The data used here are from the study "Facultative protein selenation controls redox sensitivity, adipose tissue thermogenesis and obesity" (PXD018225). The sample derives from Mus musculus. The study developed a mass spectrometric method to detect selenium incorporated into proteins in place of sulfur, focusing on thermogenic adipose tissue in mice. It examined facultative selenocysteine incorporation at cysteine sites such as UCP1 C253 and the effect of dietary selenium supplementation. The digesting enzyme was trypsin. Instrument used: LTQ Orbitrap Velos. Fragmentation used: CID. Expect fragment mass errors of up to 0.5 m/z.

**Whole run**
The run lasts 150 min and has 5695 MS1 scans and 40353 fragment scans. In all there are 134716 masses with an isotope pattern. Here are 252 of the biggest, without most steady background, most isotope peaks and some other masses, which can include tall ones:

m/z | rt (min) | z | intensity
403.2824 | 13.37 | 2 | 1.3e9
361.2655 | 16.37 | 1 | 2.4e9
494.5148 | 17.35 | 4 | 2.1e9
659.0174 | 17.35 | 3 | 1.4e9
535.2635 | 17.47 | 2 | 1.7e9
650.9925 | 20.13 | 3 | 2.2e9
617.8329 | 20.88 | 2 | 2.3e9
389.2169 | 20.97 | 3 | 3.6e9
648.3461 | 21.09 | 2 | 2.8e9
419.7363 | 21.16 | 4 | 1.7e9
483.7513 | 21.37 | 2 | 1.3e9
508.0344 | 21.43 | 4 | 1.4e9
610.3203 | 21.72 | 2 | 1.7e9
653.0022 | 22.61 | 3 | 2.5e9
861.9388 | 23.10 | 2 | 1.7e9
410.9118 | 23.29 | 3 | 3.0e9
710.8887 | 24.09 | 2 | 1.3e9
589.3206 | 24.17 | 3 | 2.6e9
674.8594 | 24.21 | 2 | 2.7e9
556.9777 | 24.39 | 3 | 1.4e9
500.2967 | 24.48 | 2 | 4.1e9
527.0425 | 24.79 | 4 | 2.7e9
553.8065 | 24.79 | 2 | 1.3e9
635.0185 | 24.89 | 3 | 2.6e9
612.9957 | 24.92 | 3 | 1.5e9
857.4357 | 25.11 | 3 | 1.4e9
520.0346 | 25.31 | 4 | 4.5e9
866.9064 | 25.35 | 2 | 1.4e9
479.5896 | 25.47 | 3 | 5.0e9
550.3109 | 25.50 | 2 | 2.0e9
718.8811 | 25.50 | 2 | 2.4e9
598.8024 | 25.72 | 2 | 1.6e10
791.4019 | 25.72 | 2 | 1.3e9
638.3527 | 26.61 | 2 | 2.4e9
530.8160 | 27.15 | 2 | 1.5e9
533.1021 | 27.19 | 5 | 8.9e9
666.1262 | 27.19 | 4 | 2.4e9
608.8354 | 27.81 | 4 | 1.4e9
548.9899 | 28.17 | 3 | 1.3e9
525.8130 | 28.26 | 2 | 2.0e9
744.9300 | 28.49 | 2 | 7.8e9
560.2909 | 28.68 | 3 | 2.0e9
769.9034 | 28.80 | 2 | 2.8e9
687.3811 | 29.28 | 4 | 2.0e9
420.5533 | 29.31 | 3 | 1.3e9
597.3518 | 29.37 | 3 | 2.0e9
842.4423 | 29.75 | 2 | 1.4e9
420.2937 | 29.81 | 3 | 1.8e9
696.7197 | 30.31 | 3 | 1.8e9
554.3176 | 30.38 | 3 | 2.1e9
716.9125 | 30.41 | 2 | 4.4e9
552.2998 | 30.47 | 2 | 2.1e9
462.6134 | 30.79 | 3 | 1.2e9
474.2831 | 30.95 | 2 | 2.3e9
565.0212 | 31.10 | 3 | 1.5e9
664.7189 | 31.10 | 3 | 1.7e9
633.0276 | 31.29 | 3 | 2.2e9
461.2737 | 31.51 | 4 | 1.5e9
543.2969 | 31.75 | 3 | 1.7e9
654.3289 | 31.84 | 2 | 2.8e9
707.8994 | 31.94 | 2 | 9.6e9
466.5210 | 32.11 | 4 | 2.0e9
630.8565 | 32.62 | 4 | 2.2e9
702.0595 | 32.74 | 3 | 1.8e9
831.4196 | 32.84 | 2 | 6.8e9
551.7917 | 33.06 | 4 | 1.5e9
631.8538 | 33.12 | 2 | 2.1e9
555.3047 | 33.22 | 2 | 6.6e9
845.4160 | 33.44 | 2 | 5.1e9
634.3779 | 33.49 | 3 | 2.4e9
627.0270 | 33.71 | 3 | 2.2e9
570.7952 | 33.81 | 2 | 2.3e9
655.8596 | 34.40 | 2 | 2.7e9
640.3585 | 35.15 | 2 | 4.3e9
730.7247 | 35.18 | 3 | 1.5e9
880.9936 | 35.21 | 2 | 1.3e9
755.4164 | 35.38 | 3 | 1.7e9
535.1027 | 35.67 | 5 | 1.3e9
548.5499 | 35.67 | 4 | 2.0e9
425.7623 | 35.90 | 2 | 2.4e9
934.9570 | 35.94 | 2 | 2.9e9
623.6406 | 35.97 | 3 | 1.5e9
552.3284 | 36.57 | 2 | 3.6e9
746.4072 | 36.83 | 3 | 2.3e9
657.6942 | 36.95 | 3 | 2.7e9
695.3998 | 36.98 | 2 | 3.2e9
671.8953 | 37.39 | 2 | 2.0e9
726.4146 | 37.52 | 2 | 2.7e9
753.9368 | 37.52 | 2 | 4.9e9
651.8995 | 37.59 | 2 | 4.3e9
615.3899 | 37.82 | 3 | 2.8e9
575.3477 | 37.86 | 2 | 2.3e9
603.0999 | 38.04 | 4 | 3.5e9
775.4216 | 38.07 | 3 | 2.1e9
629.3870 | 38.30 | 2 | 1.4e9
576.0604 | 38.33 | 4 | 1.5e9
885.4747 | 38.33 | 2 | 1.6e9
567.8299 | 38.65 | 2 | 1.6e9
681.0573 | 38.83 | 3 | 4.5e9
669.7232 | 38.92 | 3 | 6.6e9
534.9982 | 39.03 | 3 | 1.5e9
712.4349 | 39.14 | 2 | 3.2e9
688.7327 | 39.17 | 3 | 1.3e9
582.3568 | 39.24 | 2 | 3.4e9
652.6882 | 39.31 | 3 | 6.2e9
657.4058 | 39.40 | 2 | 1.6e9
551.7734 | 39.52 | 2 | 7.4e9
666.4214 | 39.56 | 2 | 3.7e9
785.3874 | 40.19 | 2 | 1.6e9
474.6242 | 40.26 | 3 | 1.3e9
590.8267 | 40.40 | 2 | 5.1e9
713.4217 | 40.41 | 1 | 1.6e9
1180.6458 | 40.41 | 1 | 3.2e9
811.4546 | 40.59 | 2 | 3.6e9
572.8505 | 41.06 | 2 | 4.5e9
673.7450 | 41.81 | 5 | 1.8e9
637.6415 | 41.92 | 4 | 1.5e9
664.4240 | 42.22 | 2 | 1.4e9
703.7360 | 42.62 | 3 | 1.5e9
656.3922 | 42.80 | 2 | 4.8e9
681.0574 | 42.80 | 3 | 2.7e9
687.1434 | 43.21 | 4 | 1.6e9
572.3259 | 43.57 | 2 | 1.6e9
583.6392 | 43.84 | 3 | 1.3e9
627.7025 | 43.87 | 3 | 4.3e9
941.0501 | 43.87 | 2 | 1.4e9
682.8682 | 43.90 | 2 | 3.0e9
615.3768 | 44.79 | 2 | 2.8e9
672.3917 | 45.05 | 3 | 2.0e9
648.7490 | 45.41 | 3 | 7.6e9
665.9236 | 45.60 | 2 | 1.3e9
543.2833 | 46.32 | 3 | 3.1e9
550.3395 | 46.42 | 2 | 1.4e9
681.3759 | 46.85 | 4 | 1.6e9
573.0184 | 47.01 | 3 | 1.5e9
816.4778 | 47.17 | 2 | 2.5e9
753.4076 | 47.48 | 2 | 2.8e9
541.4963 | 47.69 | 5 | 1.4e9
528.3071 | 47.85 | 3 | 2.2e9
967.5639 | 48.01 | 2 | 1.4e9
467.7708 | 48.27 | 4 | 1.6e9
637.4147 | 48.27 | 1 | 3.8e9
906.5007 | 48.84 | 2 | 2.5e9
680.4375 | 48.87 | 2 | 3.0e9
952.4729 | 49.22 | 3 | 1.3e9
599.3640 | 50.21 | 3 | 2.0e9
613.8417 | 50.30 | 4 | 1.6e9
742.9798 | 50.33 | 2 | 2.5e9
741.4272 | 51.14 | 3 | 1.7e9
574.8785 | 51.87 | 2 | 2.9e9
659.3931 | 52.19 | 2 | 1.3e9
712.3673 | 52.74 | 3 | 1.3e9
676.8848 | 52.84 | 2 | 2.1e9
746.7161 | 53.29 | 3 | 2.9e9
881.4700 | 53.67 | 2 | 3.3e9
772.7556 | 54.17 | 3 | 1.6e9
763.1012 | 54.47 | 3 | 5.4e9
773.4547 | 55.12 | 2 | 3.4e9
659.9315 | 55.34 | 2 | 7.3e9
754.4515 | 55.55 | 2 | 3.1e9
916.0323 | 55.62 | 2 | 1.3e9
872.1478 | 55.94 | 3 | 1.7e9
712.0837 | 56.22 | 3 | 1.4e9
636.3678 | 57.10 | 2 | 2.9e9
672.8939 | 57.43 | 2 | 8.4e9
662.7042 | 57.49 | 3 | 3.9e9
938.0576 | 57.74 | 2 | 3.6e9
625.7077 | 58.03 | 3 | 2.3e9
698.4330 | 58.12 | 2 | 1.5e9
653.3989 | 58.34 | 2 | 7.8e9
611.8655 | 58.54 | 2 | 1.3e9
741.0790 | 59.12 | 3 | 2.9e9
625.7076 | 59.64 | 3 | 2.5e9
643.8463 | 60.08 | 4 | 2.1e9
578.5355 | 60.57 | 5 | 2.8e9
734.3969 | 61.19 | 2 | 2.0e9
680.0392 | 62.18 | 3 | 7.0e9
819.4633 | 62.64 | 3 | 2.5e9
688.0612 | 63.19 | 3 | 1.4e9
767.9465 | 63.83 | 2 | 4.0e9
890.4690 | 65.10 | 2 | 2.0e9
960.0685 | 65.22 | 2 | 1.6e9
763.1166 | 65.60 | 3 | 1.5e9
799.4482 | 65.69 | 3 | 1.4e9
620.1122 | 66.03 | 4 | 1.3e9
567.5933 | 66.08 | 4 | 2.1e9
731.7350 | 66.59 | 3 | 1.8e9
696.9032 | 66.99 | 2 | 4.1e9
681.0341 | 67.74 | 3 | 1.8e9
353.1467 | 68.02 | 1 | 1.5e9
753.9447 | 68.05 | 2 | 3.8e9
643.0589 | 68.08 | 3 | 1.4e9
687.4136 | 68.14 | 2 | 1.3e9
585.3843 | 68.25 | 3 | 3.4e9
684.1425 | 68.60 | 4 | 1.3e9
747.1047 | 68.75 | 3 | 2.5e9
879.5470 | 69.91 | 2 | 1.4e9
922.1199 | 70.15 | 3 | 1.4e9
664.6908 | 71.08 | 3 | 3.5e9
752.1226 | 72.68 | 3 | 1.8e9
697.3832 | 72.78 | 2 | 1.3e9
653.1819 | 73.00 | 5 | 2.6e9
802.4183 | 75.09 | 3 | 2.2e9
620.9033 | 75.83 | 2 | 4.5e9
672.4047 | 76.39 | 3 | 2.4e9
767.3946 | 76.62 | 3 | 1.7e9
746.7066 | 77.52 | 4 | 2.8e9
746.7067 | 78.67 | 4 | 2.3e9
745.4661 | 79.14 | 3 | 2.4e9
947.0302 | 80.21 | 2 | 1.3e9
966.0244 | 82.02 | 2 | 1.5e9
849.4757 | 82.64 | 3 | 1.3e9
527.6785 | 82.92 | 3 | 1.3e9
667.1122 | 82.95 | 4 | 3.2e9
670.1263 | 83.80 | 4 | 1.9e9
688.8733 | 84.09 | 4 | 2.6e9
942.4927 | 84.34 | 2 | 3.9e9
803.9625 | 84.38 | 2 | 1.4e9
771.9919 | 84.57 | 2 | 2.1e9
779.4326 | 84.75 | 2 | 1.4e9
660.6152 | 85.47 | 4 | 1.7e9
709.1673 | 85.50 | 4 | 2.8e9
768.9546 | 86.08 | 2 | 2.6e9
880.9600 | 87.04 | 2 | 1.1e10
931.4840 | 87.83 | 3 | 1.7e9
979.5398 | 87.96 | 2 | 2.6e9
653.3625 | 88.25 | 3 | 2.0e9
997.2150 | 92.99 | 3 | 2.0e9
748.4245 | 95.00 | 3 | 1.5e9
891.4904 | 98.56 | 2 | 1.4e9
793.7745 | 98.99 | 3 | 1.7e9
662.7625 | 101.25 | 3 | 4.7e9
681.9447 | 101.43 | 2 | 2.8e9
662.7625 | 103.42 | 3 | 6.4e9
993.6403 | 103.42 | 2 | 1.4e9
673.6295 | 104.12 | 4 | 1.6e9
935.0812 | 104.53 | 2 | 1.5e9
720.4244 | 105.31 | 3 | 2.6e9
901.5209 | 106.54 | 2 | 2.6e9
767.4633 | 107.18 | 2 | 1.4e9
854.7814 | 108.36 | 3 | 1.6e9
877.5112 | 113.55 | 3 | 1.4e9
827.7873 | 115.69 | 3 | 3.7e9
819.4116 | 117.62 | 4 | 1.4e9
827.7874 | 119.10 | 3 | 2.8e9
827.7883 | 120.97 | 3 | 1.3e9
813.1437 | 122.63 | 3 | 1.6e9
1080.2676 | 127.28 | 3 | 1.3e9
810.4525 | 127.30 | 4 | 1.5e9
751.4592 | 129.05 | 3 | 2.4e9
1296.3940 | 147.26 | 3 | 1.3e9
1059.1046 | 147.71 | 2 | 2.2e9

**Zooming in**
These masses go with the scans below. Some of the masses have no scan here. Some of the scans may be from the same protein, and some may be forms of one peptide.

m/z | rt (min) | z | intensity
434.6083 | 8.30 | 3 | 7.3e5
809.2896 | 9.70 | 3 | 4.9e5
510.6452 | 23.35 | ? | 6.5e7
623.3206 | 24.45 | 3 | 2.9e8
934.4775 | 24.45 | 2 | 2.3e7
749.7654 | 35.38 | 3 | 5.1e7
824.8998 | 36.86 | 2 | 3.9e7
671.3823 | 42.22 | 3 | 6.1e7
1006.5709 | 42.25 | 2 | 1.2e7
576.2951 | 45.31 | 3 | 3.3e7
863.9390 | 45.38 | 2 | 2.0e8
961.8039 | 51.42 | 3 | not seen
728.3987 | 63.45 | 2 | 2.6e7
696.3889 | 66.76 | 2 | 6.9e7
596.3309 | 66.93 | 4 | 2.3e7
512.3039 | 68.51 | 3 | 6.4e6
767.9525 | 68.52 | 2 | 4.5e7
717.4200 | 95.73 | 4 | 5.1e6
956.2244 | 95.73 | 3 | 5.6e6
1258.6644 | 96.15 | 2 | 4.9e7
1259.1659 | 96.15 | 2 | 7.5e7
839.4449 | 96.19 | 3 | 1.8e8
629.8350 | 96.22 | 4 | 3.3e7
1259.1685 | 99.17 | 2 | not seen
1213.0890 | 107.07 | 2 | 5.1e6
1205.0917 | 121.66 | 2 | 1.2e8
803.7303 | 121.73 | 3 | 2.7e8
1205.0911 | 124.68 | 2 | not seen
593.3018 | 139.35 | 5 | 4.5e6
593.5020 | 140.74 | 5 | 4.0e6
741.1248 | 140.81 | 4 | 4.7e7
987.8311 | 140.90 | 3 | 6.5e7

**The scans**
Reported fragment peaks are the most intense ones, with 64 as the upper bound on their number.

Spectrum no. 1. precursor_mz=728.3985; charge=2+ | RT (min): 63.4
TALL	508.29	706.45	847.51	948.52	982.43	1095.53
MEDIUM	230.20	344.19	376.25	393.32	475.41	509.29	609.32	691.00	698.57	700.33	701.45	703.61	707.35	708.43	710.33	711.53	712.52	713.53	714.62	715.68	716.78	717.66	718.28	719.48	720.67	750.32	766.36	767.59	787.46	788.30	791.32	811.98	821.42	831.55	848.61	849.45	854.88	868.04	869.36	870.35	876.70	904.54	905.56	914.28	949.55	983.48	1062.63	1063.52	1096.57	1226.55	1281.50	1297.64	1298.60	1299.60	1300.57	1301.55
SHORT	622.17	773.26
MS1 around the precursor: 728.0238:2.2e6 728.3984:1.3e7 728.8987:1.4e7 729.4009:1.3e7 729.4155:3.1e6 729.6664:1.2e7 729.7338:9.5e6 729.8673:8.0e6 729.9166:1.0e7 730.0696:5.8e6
Ions assigned: 750.32: y5, 847.51: y6, 948.52: y7, 1063.52: y8, 393.32: b1, 508.29: b2, 609.32: b3, 706.45: b4, 869.36: b5, 982.43: b6, 1095.53: b7, 1281.50: b8, 344.19: y2-NH3, 719.48: parent-H2O^2, 509.29: b2 13C, 707.35: b4 13C, 848.61: y6 13C, 870.35: b5 13C, 949.55: y7 13C, 983.48: b6 13C, 1096.57: b7 13C
Putative peptide: (tmt)-YDTPYIIWR (0.99)

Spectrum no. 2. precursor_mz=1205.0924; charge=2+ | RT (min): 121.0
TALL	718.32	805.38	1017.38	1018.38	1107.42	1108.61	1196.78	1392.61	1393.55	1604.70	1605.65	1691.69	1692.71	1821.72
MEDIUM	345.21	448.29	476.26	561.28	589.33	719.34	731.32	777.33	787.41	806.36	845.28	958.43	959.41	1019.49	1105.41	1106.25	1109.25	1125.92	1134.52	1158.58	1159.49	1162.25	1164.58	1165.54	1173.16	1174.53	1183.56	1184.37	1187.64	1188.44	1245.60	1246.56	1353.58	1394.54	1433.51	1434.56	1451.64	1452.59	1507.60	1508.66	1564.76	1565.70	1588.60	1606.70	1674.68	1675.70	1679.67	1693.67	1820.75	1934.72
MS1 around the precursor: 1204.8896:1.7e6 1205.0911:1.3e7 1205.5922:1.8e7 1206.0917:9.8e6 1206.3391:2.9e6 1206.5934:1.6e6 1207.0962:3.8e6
Ions assigned: 731.32: y5, 845.28: y6, 958.43: y7, 1158.58: y9, 1245.60: y10, 1392.61: y11, 1507.60: y12, 1604.70: y13, 1691.69: y14, 1820.75: y15, 345.21: b1, 476.26: b2, 589.33: b3, 718.32: b4, 805.38: b5, 1017.38: b7, 1164.58: b8, 1451.64: b11, 1564.76: b12, 1674.68: y14-NH3, 787.41: b5-H2O, 448.29: a2, 561.28: a3, 777.33: a5, 719.34: b4 13C, 806.36: b5 13C, 1018.38: b7 13C, 1452.59: b11 13C, 1508.66: y12 13C, 1675.70: y14-NH3 13C
Putative peptide: (tmt)-DMLESPDFSTVLNTC(nem)LNR (0.99)

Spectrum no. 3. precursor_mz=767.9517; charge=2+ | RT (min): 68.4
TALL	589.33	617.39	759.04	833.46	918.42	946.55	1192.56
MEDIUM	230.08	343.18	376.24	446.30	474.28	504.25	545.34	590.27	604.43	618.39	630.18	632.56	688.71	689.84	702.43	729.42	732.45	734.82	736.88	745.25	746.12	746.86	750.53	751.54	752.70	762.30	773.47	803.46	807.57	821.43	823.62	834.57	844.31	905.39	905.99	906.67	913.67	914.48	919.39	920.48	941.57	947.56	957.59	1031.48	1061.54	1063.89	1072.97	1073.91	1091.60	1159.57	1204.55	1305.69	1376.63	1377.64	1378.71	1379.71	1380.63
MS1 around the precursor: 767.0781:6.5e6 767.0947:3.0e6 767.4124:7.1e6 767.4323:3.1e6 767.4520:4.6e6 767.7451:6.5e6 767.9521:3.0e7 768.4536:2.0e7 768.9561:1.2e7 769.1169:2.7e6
Ions assigned: 376.24: y1, 504.25: y2, 617.39: y3, 732.45: y4, 833.46: y5, 946.55: y6, 1061.54: y7, 1192.56: y8, 343.18: b1, 474.28: b2, 589.33: b3, 702.43: b4, 803.46: b5, 918.42: b6, 1031.48: b7, 1159.57: b8, 446.30: a2, 759.04: parent-H2O^2, 590.27: b3 13C, 618.39: y3 13C, 834.57: y5 13C, 919.39: b6 13C, 947.56: y6 13C
Putative peptide: (tmt)-LMDITDIQK(tmt) (0.99)

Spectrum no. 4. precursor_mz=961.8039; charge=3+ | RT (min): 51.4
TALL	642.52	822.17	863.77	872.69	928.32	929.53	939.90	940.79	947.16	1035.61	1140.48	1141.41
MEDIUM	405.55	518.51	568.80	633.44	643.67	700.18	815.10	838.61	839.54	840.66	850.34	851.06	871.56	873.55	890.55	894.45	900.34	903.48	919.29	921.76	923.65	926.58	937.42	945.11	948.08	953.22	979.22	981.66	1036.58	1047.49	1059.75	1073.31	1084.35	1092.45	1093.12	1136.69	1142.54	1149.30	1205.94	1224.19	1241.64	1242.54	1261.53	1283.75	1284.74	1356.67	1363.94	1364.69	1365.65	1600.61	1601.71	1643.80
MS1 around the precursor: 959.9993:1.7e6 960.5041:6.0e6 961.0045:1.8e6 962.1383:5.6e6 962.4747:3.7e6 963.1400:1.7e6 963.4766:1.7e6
Ions assigned: 518.51: y6^2, 1136.69: y7, 568.80: y7^2, 1283.75: y8, 642.52: y8^2, 822.17: y11^2, 872.69: y12^2, 929.53: y13^2, 1092.45: y16^2, 1205.94: y18^2, 700.18: b4, 928.32: b6, 1140.48: b8, 1241.64: b9, 1600.61: b12, 1084.35: y16-NH3^2, 900.34: a6, 1035.61: y6 or y15^2, 1141.41: b8 13C, 1242.54: b9 13C, 1284.74: y8 13C, 1601.71: b12 13C
Putative peptide: (tmt)-DT(fo)PENNPDTPFDFTPENYK(tmt)R (0.85); else anything else (0.15)

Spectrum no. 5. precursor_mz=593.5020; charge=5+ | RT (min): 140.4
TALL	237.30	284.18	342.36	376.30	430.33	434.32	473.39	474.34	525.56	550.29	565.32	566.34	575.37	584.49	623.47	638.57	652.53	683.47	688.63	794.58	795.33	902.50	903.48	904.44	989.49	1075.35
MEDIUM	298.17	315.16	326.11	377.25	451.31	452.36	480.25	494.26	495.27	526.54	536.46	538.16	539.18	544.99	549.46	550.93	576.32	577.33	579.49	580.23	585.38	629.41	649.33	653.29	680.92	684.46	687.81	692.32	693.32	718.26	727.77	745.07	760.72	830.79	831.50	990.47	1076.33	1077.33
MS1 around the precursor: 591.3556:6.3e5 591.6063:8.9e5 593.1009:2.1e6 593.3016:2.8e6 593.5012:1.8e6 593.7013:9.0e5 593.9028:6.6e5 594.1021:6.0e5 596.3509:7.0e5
Ions assigned: 376.30: y1, 473.39: y2, 237.30: y2^2, 683.47: y4, 342.36: y4^2, 525.56: y8^2, 687.81: y10^2, 718.26: b3, 1075.35: b5, 794.58: b10^2, 377.25: y1 13C, 474.34: y2 13C, 684.46: y4 13C, 1076.33: b5 13C
Putative peptide: (tmt)-EC(nem)MC(nem)EVEGQVPC(nem)PGLVPLPK(tmt) picked at isotope +2 (0.90)

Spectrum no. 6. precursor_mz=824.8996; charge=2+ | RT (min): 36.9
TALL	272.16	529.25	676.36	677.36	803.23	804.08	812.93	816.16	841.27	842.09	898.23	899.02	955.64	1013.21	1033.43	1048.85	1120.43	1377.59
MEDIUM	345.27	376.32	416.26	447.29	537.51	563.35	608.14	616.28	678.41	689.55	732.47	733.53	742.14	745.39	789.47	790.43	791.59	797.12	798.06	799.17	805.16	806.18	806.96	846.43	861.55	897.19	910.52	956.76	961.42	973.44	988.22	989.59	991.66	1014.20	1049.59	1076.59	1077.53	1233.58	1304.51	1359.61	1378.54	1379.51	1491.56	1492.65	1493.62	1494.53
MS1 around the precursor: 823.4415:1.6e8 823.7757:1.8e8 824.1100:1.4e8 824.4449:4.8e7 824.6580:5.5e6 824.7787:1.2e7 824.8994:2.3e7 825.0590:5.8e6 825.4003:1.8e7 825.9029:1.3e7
Ions assigned: 272.16: y2, 616.28: y5, 745.39: y6, 973.44: y7, 1120.43: y8, 1233.58: y9, 1304.51: y10, 345.27: b1, 416.26: b2, 529.25: b3, 676.36: b4, 1033.43: b6, 1377.59: b9, 1359.61: b9-H2O, 816.16: parent-H2O^2, 1378.54: b9 13C
Putative peptide: (tmt)-DAIFC(nem)ENTEPR (0.99)

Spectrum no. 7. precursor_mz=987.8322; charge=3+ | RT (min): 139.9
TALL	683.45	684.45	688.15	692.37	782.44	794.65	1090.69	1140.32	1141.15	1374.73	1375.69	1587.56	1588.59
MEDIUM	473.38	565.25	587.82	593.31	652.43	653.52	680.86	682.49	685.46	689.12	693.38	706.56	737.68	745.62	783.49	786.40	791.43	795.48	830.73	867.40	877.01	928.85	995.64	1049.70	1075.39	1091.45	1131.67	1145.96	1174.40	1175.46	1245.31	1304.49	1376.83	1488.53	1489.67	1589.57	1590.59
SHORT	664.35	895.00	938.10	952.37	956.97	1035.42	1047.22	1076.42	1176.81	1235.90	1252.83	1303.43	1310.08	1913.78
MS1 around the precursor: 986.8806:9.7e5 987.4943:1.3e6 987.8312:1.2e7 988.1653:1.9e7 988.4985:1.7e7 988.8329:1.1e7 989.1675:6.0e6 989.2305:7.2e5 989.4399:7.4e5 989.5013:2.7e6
Ions assigned: 473.38: y2, 683.45: y4, 782.44: y5, 1049.70: y8, 1374.73: y10, 688.15: y10^2, 737.68: y11^2, 895.00: y14^2, 1075.39: b5, 1174.40: b6, 587.82: b6^2, 1303.43: b7, 652.43: b7^2, 1488.53: b9, 1587.56: b10, 794.65: b10^2, 956.97: b12^2, 1090.69: b15^2, 1140.32: b16^2, 1245.31: b18^2, 684.45: y4 13C, 783.49: y5 13C, 1076.42: b5 13C, 1175.46: b6 13C, 1375.69: y10 13C, 1489.67: b9 13C, 1588.59: b10 13C
Putative peptide: (tmt)-EC(nem)MC(nem)EVEGQVPC(nem)PGLVPLPK(tmt) (0.99)

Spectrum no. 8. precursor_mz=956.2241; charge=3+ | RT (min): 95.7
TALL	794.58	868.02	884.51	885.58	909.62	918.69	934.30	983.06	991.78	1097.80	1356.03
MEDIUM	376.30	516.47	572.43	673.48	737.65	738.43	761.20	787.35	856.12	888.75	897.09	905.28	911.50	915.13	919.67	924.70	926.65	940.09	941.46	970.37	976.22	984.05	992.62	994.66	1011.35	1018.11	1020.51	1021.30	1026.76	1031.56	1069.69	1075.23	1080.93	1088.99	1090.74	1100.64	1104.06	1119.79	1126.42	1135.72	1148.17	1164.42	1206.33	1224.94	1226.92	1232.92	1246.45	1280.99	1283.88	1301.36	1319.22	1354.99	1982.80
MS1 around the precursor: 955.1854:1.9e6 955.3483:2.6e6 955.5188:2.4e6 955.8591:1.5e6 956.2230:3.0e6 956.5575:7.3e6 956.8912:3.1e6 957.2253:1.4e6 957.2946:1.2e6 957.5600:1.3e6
Ions assigned: 376.30: y1, 572.43: y3, 673.48: y4, 787.35: y5, 884.51: y6, 1031.56: y7, 516.47: y7^2, 1283.88: y19^2, 794.58: b11^2, 868.02: b12^2, 918.69: b13^2, 991.78: b14^2, 1097.80: b16^2, 1148.17: b17^2, 1246.45: b19^2, 909.62: b13-H2O^2, 983.06: b14-H2O^2, 885.58: y6 13C
Putative peptide: (tmt)-ALQGFK(tmt)EGNALFTFPNTPVK(tmt) (0.99)

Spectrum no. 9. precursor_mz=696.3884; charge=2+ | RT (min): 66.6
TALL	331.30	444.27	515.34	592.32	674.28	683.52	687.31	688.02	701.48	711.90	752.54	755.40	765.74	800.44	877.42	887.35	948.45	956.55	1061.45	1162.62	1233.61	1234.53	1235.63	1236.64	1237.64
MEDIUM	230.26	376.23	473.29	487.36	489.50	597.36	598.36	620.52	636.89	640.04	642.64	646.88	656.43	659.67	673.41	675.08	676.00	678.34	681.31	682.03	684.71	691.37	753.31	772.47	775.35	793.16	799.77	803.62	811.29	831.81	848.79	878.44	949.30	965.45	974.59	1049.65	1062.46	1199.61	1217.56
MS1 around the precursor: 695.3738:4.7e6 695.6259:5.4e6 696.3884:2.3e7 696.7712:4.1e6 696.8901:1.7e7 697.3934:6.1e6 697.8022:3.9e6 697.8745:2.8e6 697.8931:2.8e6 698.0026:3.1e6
Ions assigned: 592.32: y5, 691.37: y6, 877.42: y7, 948.45: y8, 1061.45: y9, 331.30: b1, 444.27: b2, 515.34: b3, 701.48: b4, 800.44: b5, 974.59: b7, 1217.56: b9, 956.55: b7-H2O, 1199.61: b9-H2O, 487.36: a3, 673.41: a4, 772.47: a5, 687.31: parent-H2O^2, 878.44: y7 13C, 949.30: y8 13C, 1062.46: y9 13C
Putative peptide: (tmt)-TLAWVSSWGR (0.99)

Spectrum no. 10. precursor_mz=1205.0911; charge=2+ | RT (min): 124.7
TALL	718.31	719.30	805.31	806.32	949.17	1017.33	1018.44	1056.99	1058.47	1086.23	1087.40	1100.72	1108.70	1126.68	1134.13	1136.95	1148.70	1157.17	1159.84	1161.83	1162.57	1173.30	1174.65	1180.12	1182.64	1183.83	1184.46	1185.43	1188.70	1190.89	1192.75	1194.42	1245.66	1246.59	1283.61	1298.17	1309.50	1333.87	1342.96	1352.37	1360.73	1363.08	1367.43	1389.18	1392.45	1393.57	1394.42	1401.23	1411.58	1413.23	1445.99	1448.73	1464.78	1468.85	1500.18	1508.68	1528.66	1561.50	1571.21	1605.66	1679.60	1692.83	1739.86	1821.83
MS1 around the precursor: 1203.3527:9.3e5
Same precursor as scan 2, but 4 min later. Recurring here: that scan's b4, b5, b7, y10 and y11.
Ions assigned: 1245.66: y10, 1392.45: y11, 718.31: b4, 805.31: b5, 1017.33: b7, 719.30: b4 13C, 806.32: b5 13C, 1018.44: b7 13C, 1393.57: y11 13C
Putative peptide: (tmt)-DMLESPDFSTVLNTC(nem)LNR (0.90)

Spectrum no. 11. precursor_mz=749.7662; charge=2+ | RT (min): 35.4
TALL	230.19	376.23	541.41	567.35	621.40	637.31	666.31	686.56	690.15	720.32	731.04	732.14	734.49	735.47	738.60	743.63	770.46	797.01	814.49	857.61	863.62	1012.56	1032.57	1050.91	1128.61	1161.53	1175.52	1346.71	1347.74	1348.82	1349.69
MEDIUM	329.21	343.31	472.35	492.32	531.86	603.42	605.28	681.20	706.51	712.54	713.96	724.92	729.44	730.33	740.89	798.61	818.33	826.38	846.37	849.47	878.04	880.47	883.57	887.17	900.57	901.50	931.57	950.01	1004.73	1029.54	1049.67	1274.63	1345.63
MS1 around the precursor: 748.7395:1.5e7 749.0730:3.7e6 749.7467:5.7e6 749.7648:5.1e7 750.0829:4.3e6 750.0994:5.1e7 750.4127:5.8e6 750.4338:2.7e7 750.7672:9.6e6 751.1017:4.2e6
Ions assigned: no assignments
Putative peptide: unidentified

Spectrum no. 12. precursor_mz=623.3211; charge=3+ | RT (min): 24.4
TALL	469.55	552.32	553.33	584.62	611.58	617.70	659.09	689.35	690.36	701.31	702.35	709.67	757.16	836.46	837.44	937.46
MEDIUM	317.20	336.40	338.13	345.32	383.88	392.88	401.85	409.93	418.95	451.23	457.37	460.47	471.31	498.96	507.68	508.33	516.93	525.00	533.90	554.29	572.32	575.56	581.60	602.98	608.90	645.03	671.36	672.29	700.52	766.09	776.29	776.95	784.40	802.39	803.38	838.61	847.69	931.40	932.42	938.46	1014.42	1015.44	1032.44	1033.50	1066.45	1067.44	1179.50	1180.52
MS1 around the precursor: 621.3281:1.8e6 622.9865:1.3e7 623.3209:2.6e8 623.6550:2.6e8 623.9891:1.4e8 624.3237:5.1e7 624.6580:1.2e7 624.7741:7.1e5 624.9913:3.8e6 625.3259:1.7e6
Ions assigned: 338.13: y2, 451.23: y3, 552.32: y4, 689.35: y5, 345.32: y5^2, 836.46: y6, 937.46: y7, 469.55: y7^2, 1066.45: y8, 533.90: y8^2, 584.62: y9^2, 776.29: y13^2, 317.20: b1, 471.31: b3, 572.32: b4, 701.31: b5, 802.39: b6, 931.40: b7, 1032.44: b8, 516.93: b8^2, 1179.50: b9, 659.09: b10^2, 766.09: b12^2, 847.69: b13^2, 671.36: y5-H2O, 784.40: b6-H2O, 457.37: b7-H2O^2, 1014.42: b8-H2O, 507.68: b8-H2O^2, 700.52: b11-H2O^2, 553.33: y4 13C, 690.36: y5 13C, 702.35: b5 13C, 803.38: b6 13C, 932.42: b7 13C, 1015.44: b8-H2O 13C, 1033.50: b8 13C, 1067.44: y8 13C, 1180.52: b9 13C
Putative peptide: (tmt)-SPGTETETFHTIYR (0.99)

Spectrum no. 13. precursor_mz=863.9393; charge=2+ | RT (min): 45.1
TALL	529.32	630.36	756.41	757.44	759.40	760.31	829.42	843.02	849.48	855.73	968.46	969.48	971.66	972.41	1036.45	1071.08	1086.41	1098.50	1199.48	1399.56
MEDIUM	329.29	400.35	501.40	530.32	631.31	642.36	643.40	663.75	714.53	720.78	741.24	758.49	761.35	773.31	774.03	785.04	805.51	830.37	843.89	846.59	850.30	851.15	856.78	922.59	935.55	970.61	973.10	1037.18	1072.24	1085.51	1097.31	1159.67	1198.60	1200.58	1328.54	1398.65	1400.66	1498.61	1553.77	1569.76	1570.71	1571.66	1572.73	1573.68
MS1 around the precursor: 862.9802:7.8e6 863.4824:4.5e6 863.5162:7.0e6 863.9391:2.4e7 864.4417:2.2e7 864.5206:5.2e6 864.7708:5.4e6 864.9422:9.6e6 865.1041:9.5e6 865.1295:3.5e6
Ions assigned: 630.36: y4, 759.40: y5, 971.66: y7, 1085.51: y8, 1198.60: y9, 1398.65: y11, 329.29: b1, 400.35: b2, 529.32: b3, 642.36: b4, 756.41: b5, 968.46: b7, 741.24: y5-H2O, 501.40: a3, 855.73: parent-NH3^2, 530.32: b3 13C, 631.31: y4 13C
Putative peptide: (tmt)-VAELNPDENC(nem)IR (0.99)

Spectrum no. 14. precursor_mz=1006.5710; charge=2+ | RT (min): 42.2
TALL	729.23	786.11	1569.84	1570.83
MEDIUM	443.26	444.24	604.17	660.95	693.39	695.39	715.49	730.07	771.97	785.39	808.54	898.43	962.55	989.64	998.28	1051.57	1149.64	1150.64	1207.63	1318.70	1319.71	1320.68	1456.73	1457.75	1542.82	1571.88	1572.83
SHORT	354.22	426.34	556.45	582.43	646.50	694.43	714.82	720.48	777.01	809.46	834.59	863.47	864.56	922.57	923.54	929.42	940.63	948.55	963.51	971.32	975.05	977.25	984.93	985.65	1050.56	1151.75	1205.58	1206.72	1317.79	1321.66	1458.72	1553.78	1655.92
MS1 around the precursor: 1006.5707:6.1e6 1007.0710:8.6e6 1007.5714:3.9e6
Ions assigned: 443.26: y4, 693.39: y6, 863.47: y8, 962.55: y9, 1317.79: y12, 582.43: b3, 695.39: b4, 808.54: b5, 922.57: b6, 1050.56: b7, 1149.64: b8, 1206.72: b9, 604.17: b9^2, 1319.71: b10, 1456.73: b11, 729.23: b11^2, 1569.84: b12, 785.39: b12^2, 444.24: y4 13C, 694.43: y6 13C, 809.46: b5 13C, 923.54: b6 13C, 963.51: y9 13C
Putative peptide: (tmt)-QSHILNQVGIHIPQQA (0.99)

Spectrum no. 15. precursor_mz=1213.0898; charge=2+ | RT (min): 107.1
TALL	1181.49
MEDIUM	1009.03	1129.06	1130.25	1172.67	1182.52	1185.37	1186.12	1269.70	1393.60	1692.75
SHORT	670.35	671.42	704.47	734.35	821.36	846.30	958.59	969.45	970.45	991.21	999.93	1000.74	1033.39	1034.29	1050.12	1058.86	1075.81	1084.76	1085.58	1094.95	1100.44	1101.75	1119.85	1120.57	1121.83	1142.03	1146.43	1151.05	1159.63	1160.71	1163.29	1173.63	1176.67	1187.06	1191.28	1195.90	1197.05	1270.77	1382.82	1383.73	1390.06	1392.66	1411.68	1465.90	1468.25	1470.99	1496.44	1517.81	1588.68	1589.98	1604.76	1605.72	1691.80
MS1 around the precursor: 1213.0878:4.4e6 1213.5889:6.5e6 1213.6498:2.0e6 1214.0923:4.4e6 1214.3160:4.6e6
Compared with scan 2, this peptide measures about 15.99 Da heavier. Shared peaks include scan 2's y11, y13 and y14. Shifted by that mass: that scan's b5 to 821.36, b7 to 1033.39.
Ions assigned: 1392.66: y11, 1604.76: y13, 1691.80: y14, 821.36: b5, 1033.39: b7, 1605.72: y13 13C
Putative peptide: (tmt)-DM(ox)LESPDFSTVLNTC(nem)LNR (0.60); else anything else (0.40)

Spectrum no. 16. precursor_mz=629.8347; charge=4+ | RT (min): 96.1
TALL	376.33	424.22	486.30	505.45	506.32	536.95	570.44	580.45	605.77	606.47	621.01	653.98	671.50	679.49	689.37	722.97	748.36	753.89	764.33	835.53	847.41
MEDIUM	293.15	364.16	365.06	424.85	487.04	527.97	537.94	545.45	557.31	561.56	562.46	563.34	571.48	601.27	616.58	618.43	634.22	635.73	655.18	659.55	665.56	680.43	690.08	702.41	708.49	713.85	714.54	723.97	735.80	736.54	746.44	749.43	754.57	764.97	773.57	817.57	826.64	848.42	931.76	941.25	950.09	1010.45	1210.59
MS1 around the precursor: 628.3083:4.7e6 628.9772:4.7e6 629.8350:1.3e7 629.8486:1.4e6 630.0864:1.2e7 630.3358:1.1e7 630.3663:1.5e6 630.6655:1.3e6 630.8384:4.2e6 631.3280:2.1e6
Ions assigned: 376.33: y1, 505.45: y2, 618.43: y3, 746.44: y4, 486.30: y6^2, 536.95: y7^2, 580.45: y8^2, 653.98: y9^2, 689.37: y10^2, 753.89: y11^2, 835.53: y12^2, 563.34: b3, 634.22: b4, 748.36: b5, 847.41: b6, 1010.45: b7, 1210.59: b9, 605.77: b9^2, 679.49: b10^2, 722.97: b11^2, 773.57: b12^2, 950.09: b15^2, 826.64: y12-H2O^2, 713.85: b11-H2O^2, 506.32: y2 13C, 749.43: b5 13C, 848.42: b6 13C
Putative peptide: (tmt)-DFAANVYEAFSTPQQLEK(tmt) (0.99)

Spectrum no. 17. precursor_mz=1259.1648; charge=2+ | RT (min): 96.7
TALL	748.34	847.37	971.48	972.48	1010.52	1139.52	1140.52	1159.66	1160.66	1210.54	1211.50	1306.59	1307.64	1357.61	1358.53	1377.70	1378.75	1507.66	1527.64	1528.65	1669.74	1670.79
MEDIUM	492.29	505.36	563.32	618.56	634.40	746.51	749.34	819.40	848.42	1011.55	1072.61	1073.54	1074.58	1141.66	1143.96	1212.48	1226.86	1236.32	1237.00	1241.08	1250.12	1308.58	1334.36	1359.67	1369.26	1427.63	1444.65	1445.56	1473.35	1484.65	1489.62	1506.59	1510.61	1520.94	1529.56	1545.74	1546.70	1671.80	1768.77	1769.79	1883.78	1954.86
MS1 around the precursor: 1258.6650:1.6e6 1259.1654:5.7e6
Ions assigned: 505.36: y2, 746.51: y4, 971.48: y6, 1072.61: y7, 1159.66: y8, 1306.59: y9, 1377.70: y10, 1669.74: y12, 1768.77: y13, 492.29: b2, 563.32: b3, 634.40: b4, 748.34: b5, 847.37: b6, 1010.52: b7, 1139.52: b8, 1210.54: b9, 1357.61: b10, 1444.65: b11, 1545.74: b12, 1489.62: y11-NH3, 1427.63: b11-NH3, 1527.64: b12-H2O, 1528.65: b12-NH3, 819.40: a6, 749.34: b5 13C, 848.42: b6 13C, 972.48: y6 13C, 1011.55: b7 13C, 1073.54: y7 13C, 1140.52: b8 13C, 1160.66: y8 13C, 1211.50: b9 13C, 1307.64: y9 13C, 1529.56: b12-NH3 13C
Putative peptide: (tmt)-DFAANVYEAFSTPQQLEK(tmt) picked at isotope +1 (0.99)

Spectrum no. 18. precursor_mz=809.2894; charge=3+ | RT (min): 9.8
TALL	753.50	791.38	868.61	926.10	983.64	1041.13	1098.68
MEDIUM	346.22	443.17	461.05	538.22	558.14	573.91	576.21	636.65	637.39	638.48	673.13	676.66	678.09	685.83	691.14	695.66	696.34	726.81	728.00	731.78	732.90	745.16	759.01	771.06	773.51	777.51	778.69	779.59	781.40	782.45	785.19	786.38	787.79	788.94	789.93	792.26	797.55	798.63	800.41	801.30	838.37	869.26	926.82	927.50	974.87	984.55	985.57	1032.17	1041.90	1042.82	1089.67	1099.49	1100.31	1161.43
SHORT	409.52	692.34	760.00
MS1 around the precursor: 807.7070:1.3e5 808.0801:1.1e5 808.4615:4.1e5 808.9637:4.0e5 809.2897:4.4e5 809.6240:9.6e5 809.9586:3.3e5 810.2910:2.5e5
Ions assigned: 538.22: y9^2, 573.91: y10^2, 638.48: y11^2, 695.66: y12^2, 753.50: y13^2, 868.61: y15^2, 926.10: y16^2, 983.64: y17^2, 1041.13: y18^2, 1098.68: y19^2, 732.90: y19^3, 771.06: y20^3, 461.05: b4, 691.14: b6, 800.41: y7-NH3, 443.17: b4-H2O, 558.14: b5-H2O, 673.13: b6-H2O, 731.78: b13-H2O^2, 576.21: b5 or b10^2, 801.30: y7-NH3 13C
Putative peptide: DDDDDDDDDDEAEEDRGAWGR (0.99)

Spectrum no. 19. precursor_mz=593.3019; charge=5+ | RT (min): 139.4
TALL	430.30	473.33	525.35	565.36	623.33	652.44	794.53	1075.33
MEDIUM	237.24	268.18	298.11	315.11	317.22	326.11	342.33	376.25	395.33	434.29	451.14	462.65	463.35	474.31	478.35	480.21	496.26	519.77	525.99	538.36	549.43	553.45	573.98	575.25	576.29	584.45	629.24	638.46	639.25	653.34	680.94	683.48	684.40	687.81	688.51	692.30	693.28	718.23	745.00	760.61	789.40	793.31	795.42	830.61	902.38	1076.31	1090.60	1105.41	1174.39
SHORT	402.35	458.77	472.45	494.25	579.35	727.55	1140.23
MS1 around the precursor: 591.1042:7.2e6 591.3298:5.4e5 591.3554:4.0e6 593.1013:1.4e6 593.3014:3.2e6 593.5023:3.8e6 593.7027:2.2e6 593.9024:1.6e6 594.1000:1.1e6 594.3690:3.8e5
Ions assigned: 376.25: y1, 473.33: y2, 237.24: y2^2, 683.48: y4, 342.33: y4^2, 525.35: y8^2, 687.81: y10^2, 718.23: b3, 1075.33: b5, 538.36: b5^2, 1174.39: b6, 652.44: b7^2, 680.94: b8^2, 745.00: b9^2, 794.53: b10^2, 1090.60: b15^2, 1140.23: b16^2, 474.31: y2 13C, 684.40: y4 13C, 1076.31: b5 13C
Putative peptide: (tmt)-EC(nem)MC(nem)EVEGQVPC(nem)PGLVPLPK(tmt) picked at isotope +1 (0.90)

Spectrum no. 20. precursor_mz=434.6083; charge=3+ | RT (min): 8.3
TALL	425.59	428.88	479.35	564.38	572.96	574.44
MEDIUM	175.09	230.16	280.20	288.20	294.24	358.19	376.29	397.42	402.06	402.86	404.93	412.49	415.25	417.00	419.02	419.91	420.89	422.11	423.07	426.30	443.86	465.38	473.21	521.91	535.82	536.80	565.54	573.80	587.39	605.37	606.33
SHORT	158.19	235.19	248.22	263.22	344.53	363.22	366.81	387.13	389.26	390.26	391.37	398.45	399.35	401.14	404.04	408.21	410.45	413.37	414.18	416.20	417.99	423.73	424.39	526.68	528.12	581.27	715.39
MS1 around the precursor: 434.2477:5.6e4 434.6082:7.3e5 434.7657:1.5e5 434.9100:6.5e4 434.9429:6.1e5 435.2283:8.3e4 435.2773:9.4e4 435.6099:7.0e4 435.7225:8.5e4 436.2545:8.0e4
Ions assigned: 175.09: y1, 473.21: y5, 415.25: b3^2, 479.35: b5^2, 535.82: b6^2, 564.38: b7^2, 428.88: parent-H2O^3
Putative peptide: (tmt)-K(tmt)QNGAIGR (0.99)

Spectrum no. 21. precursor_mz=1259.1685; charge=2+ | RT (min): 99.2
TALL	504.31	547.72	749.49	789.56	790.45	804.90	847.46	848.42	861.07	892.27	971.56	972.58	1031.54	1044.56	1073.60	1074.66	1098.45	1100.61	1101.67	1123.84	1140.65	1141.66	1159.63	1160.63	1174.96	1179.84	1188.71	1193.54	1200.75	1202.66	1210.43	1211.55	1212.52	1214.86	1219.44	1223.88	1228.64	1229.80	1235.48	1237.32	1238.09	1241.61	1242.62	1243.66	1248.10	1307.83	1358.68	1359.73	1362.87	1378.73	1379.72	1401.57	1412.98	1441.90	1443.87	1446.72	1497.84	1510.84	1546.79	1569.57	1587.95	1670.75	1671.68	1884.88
Ions assigned: 971.56: y6, 1159.63: y8, 749.49: b5, 848.42: b6, 1140.65: b8, 1211.55: b9, 1358.68: b10, 1546.79: b12, 1193.54: b9-H2O, 1212.52: b9 13C, 1359.73: b10 13C
Putative peptide: (tmt)-DFAAN(deam)VYEAFSTPQQLEK(tmt) (0.30); else (tmt)-DFAANVYEAFSTPQ(deam)QLEK(tmt) (0.10); else (tmt)-DFAANVYEAFSTPQQ(deam)LEK(tmt) (0.10); else anything else (0.50)

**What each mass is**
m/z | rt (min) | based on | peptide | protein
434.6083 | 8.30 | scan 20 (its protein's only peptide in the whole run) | (tmt)-K(tmt)QNGAIGR | Dhx15 (rests on one peptide)
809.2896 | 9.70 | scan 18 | DDDDDDDDDDEAEEDRGAWGR | Hax1
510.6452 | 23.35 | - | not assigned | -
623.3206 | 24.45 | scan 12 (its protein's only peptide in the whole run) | (tmt)-SPGTETETFHTIYR | Tmem186 (rests on one peptide)
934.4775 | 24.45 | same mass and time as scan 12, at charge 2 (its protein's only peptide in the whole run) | (tmt)-SPGTETETFHTIYR | Tmem186 (rests on one peptide)
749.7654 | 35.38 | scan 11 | not assigned | -
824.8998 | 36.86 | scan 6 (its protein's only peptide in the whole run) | (tmt)-DAIFC(nem)ENTEPR | Snx14 (rests on one peptide)
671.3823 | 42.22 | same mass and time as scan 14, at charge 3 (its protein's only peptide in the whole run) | (tmt)-QSHILNQVGIHIPQQA | Golm1 (rests on one peptide)
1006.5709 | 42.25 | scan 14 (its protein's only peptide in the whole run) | (tmt)-QSHILNQVGIHIPQQA | Golm1 (rests on one peptide)
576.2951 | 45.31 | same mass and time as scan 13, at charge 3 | (tmt)-VAELNPDENC(nem)IR | Sqor
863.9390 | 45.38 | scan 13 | (tmt)-VAELNPDENC(nem)IR | Sqor
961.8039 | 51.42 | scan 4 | (tmt)-DT(fo)PENNPDTPFDFTPENYK(tmt)R | Ndufv2
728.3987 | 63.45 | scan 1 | (tmt)-YDTPYIIWR | Gramd4
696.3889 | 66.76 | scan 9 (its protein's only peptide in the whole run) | (tmt)-TLAWVSSWGR | Lgals12 (rests on one peptide)
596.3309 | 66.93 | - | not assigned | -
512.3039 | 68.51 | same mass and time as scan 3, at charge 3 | (tmt)-LMDITDIQK(tmt) | Gramd4
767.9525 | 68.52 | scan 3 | (tmt)-LMDITDIQK(tmt) | Gramd4
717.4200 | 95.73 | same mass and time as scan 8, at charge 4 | (tmt)-ALQGFK(tmt)EGNALFTFPNTPVK(tmt) | Sqor
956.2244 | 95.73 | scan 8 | (tmt)-ALQGFK(tmt)EGNALFTFPNTPVK(tmt) | Sqor
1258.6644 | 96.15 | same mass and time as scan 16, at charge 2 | (tmt)-DFAANVYEAFSTPQQLEK(tmt) | Pex3
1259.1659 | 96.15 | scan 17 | (tmt)-DFAANVYEAFSTPQQLEK(tmt) picked at isotope +1 | Pex3
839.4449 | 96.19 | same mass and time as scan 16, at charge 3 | (tmt)-DFAANVYEAFSTPQQLEK(tmt) | Pex3
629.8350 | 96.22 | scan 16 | (tmt)-DFAANVYEAFSTPQQLEK(tmt) | Pex3
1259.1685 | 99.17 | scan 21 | (tmt)-DFAAN(deam)VYEAFSTPQQLEK(tmt) (only a guess) | Pex3, if the peptide is right
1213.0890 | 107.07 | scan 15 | (tmt)-DM(ox)LESPDFSTVLNTC(nem)LNR (uncertain) | Pex3, if the peptide is right
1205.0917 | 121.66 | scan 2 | (tmt)-DMLESPDFSTVLNTC(nem)LNR | Pex3
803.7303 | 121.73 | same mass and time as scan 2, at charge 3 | (tmt)-DMLESPDFSTVLNTC(nem)LNR | Pex3
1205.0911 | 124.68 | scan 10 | (tmt)-DMLESPDFSTVLNTC(nem)LNR | Pex3
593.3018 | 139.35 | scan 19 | (tmt)-EC(nem)MC(nem)EVEGQVPC(nem)PGLVPLPK(tmt) picked at isotope +1 | Mrps25
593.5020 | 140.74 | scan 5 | (tmt)-EC(nem)MC(nem)EVEGQVPC(nem)PGLVPLPK(tmt) picked at isotope +2 | Mrps25
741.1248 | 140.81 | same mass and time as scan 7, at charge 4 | (tmt)-EC(nem)MC(nem)EVEGQVPC(nem)PGLVPLPK(tmt) | Mrps25
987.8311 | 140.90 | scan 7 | (tmt)-EC(nem)MC(nem)EVEGQVPC(nem)PGLVPLPK(tmt) | Mrps25

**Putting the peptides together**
- Scans 1 and 3: 2 peptides of GRAM domain-containing protein 4 (Gramd4, Q8CB44). These scans cover residues 441-449 and 568-576 of its 633 residues.
- Scans 2, 10, 16 and 17: 2 peptides of Peroxisomal biogenesis factor 3 (Pex3, Q9QXY9). These scans cover residues 268-285 and 355-372 of its 372 residues. Scans 15 and 21 may belong here too.
- Scans 8 and 13: 2 peptides of Sulfide:quinone oxidoreductase, mitochondrial (Sqor, Q9R112). These scans cover residues 118-129 and 181-200 of its 450 residues.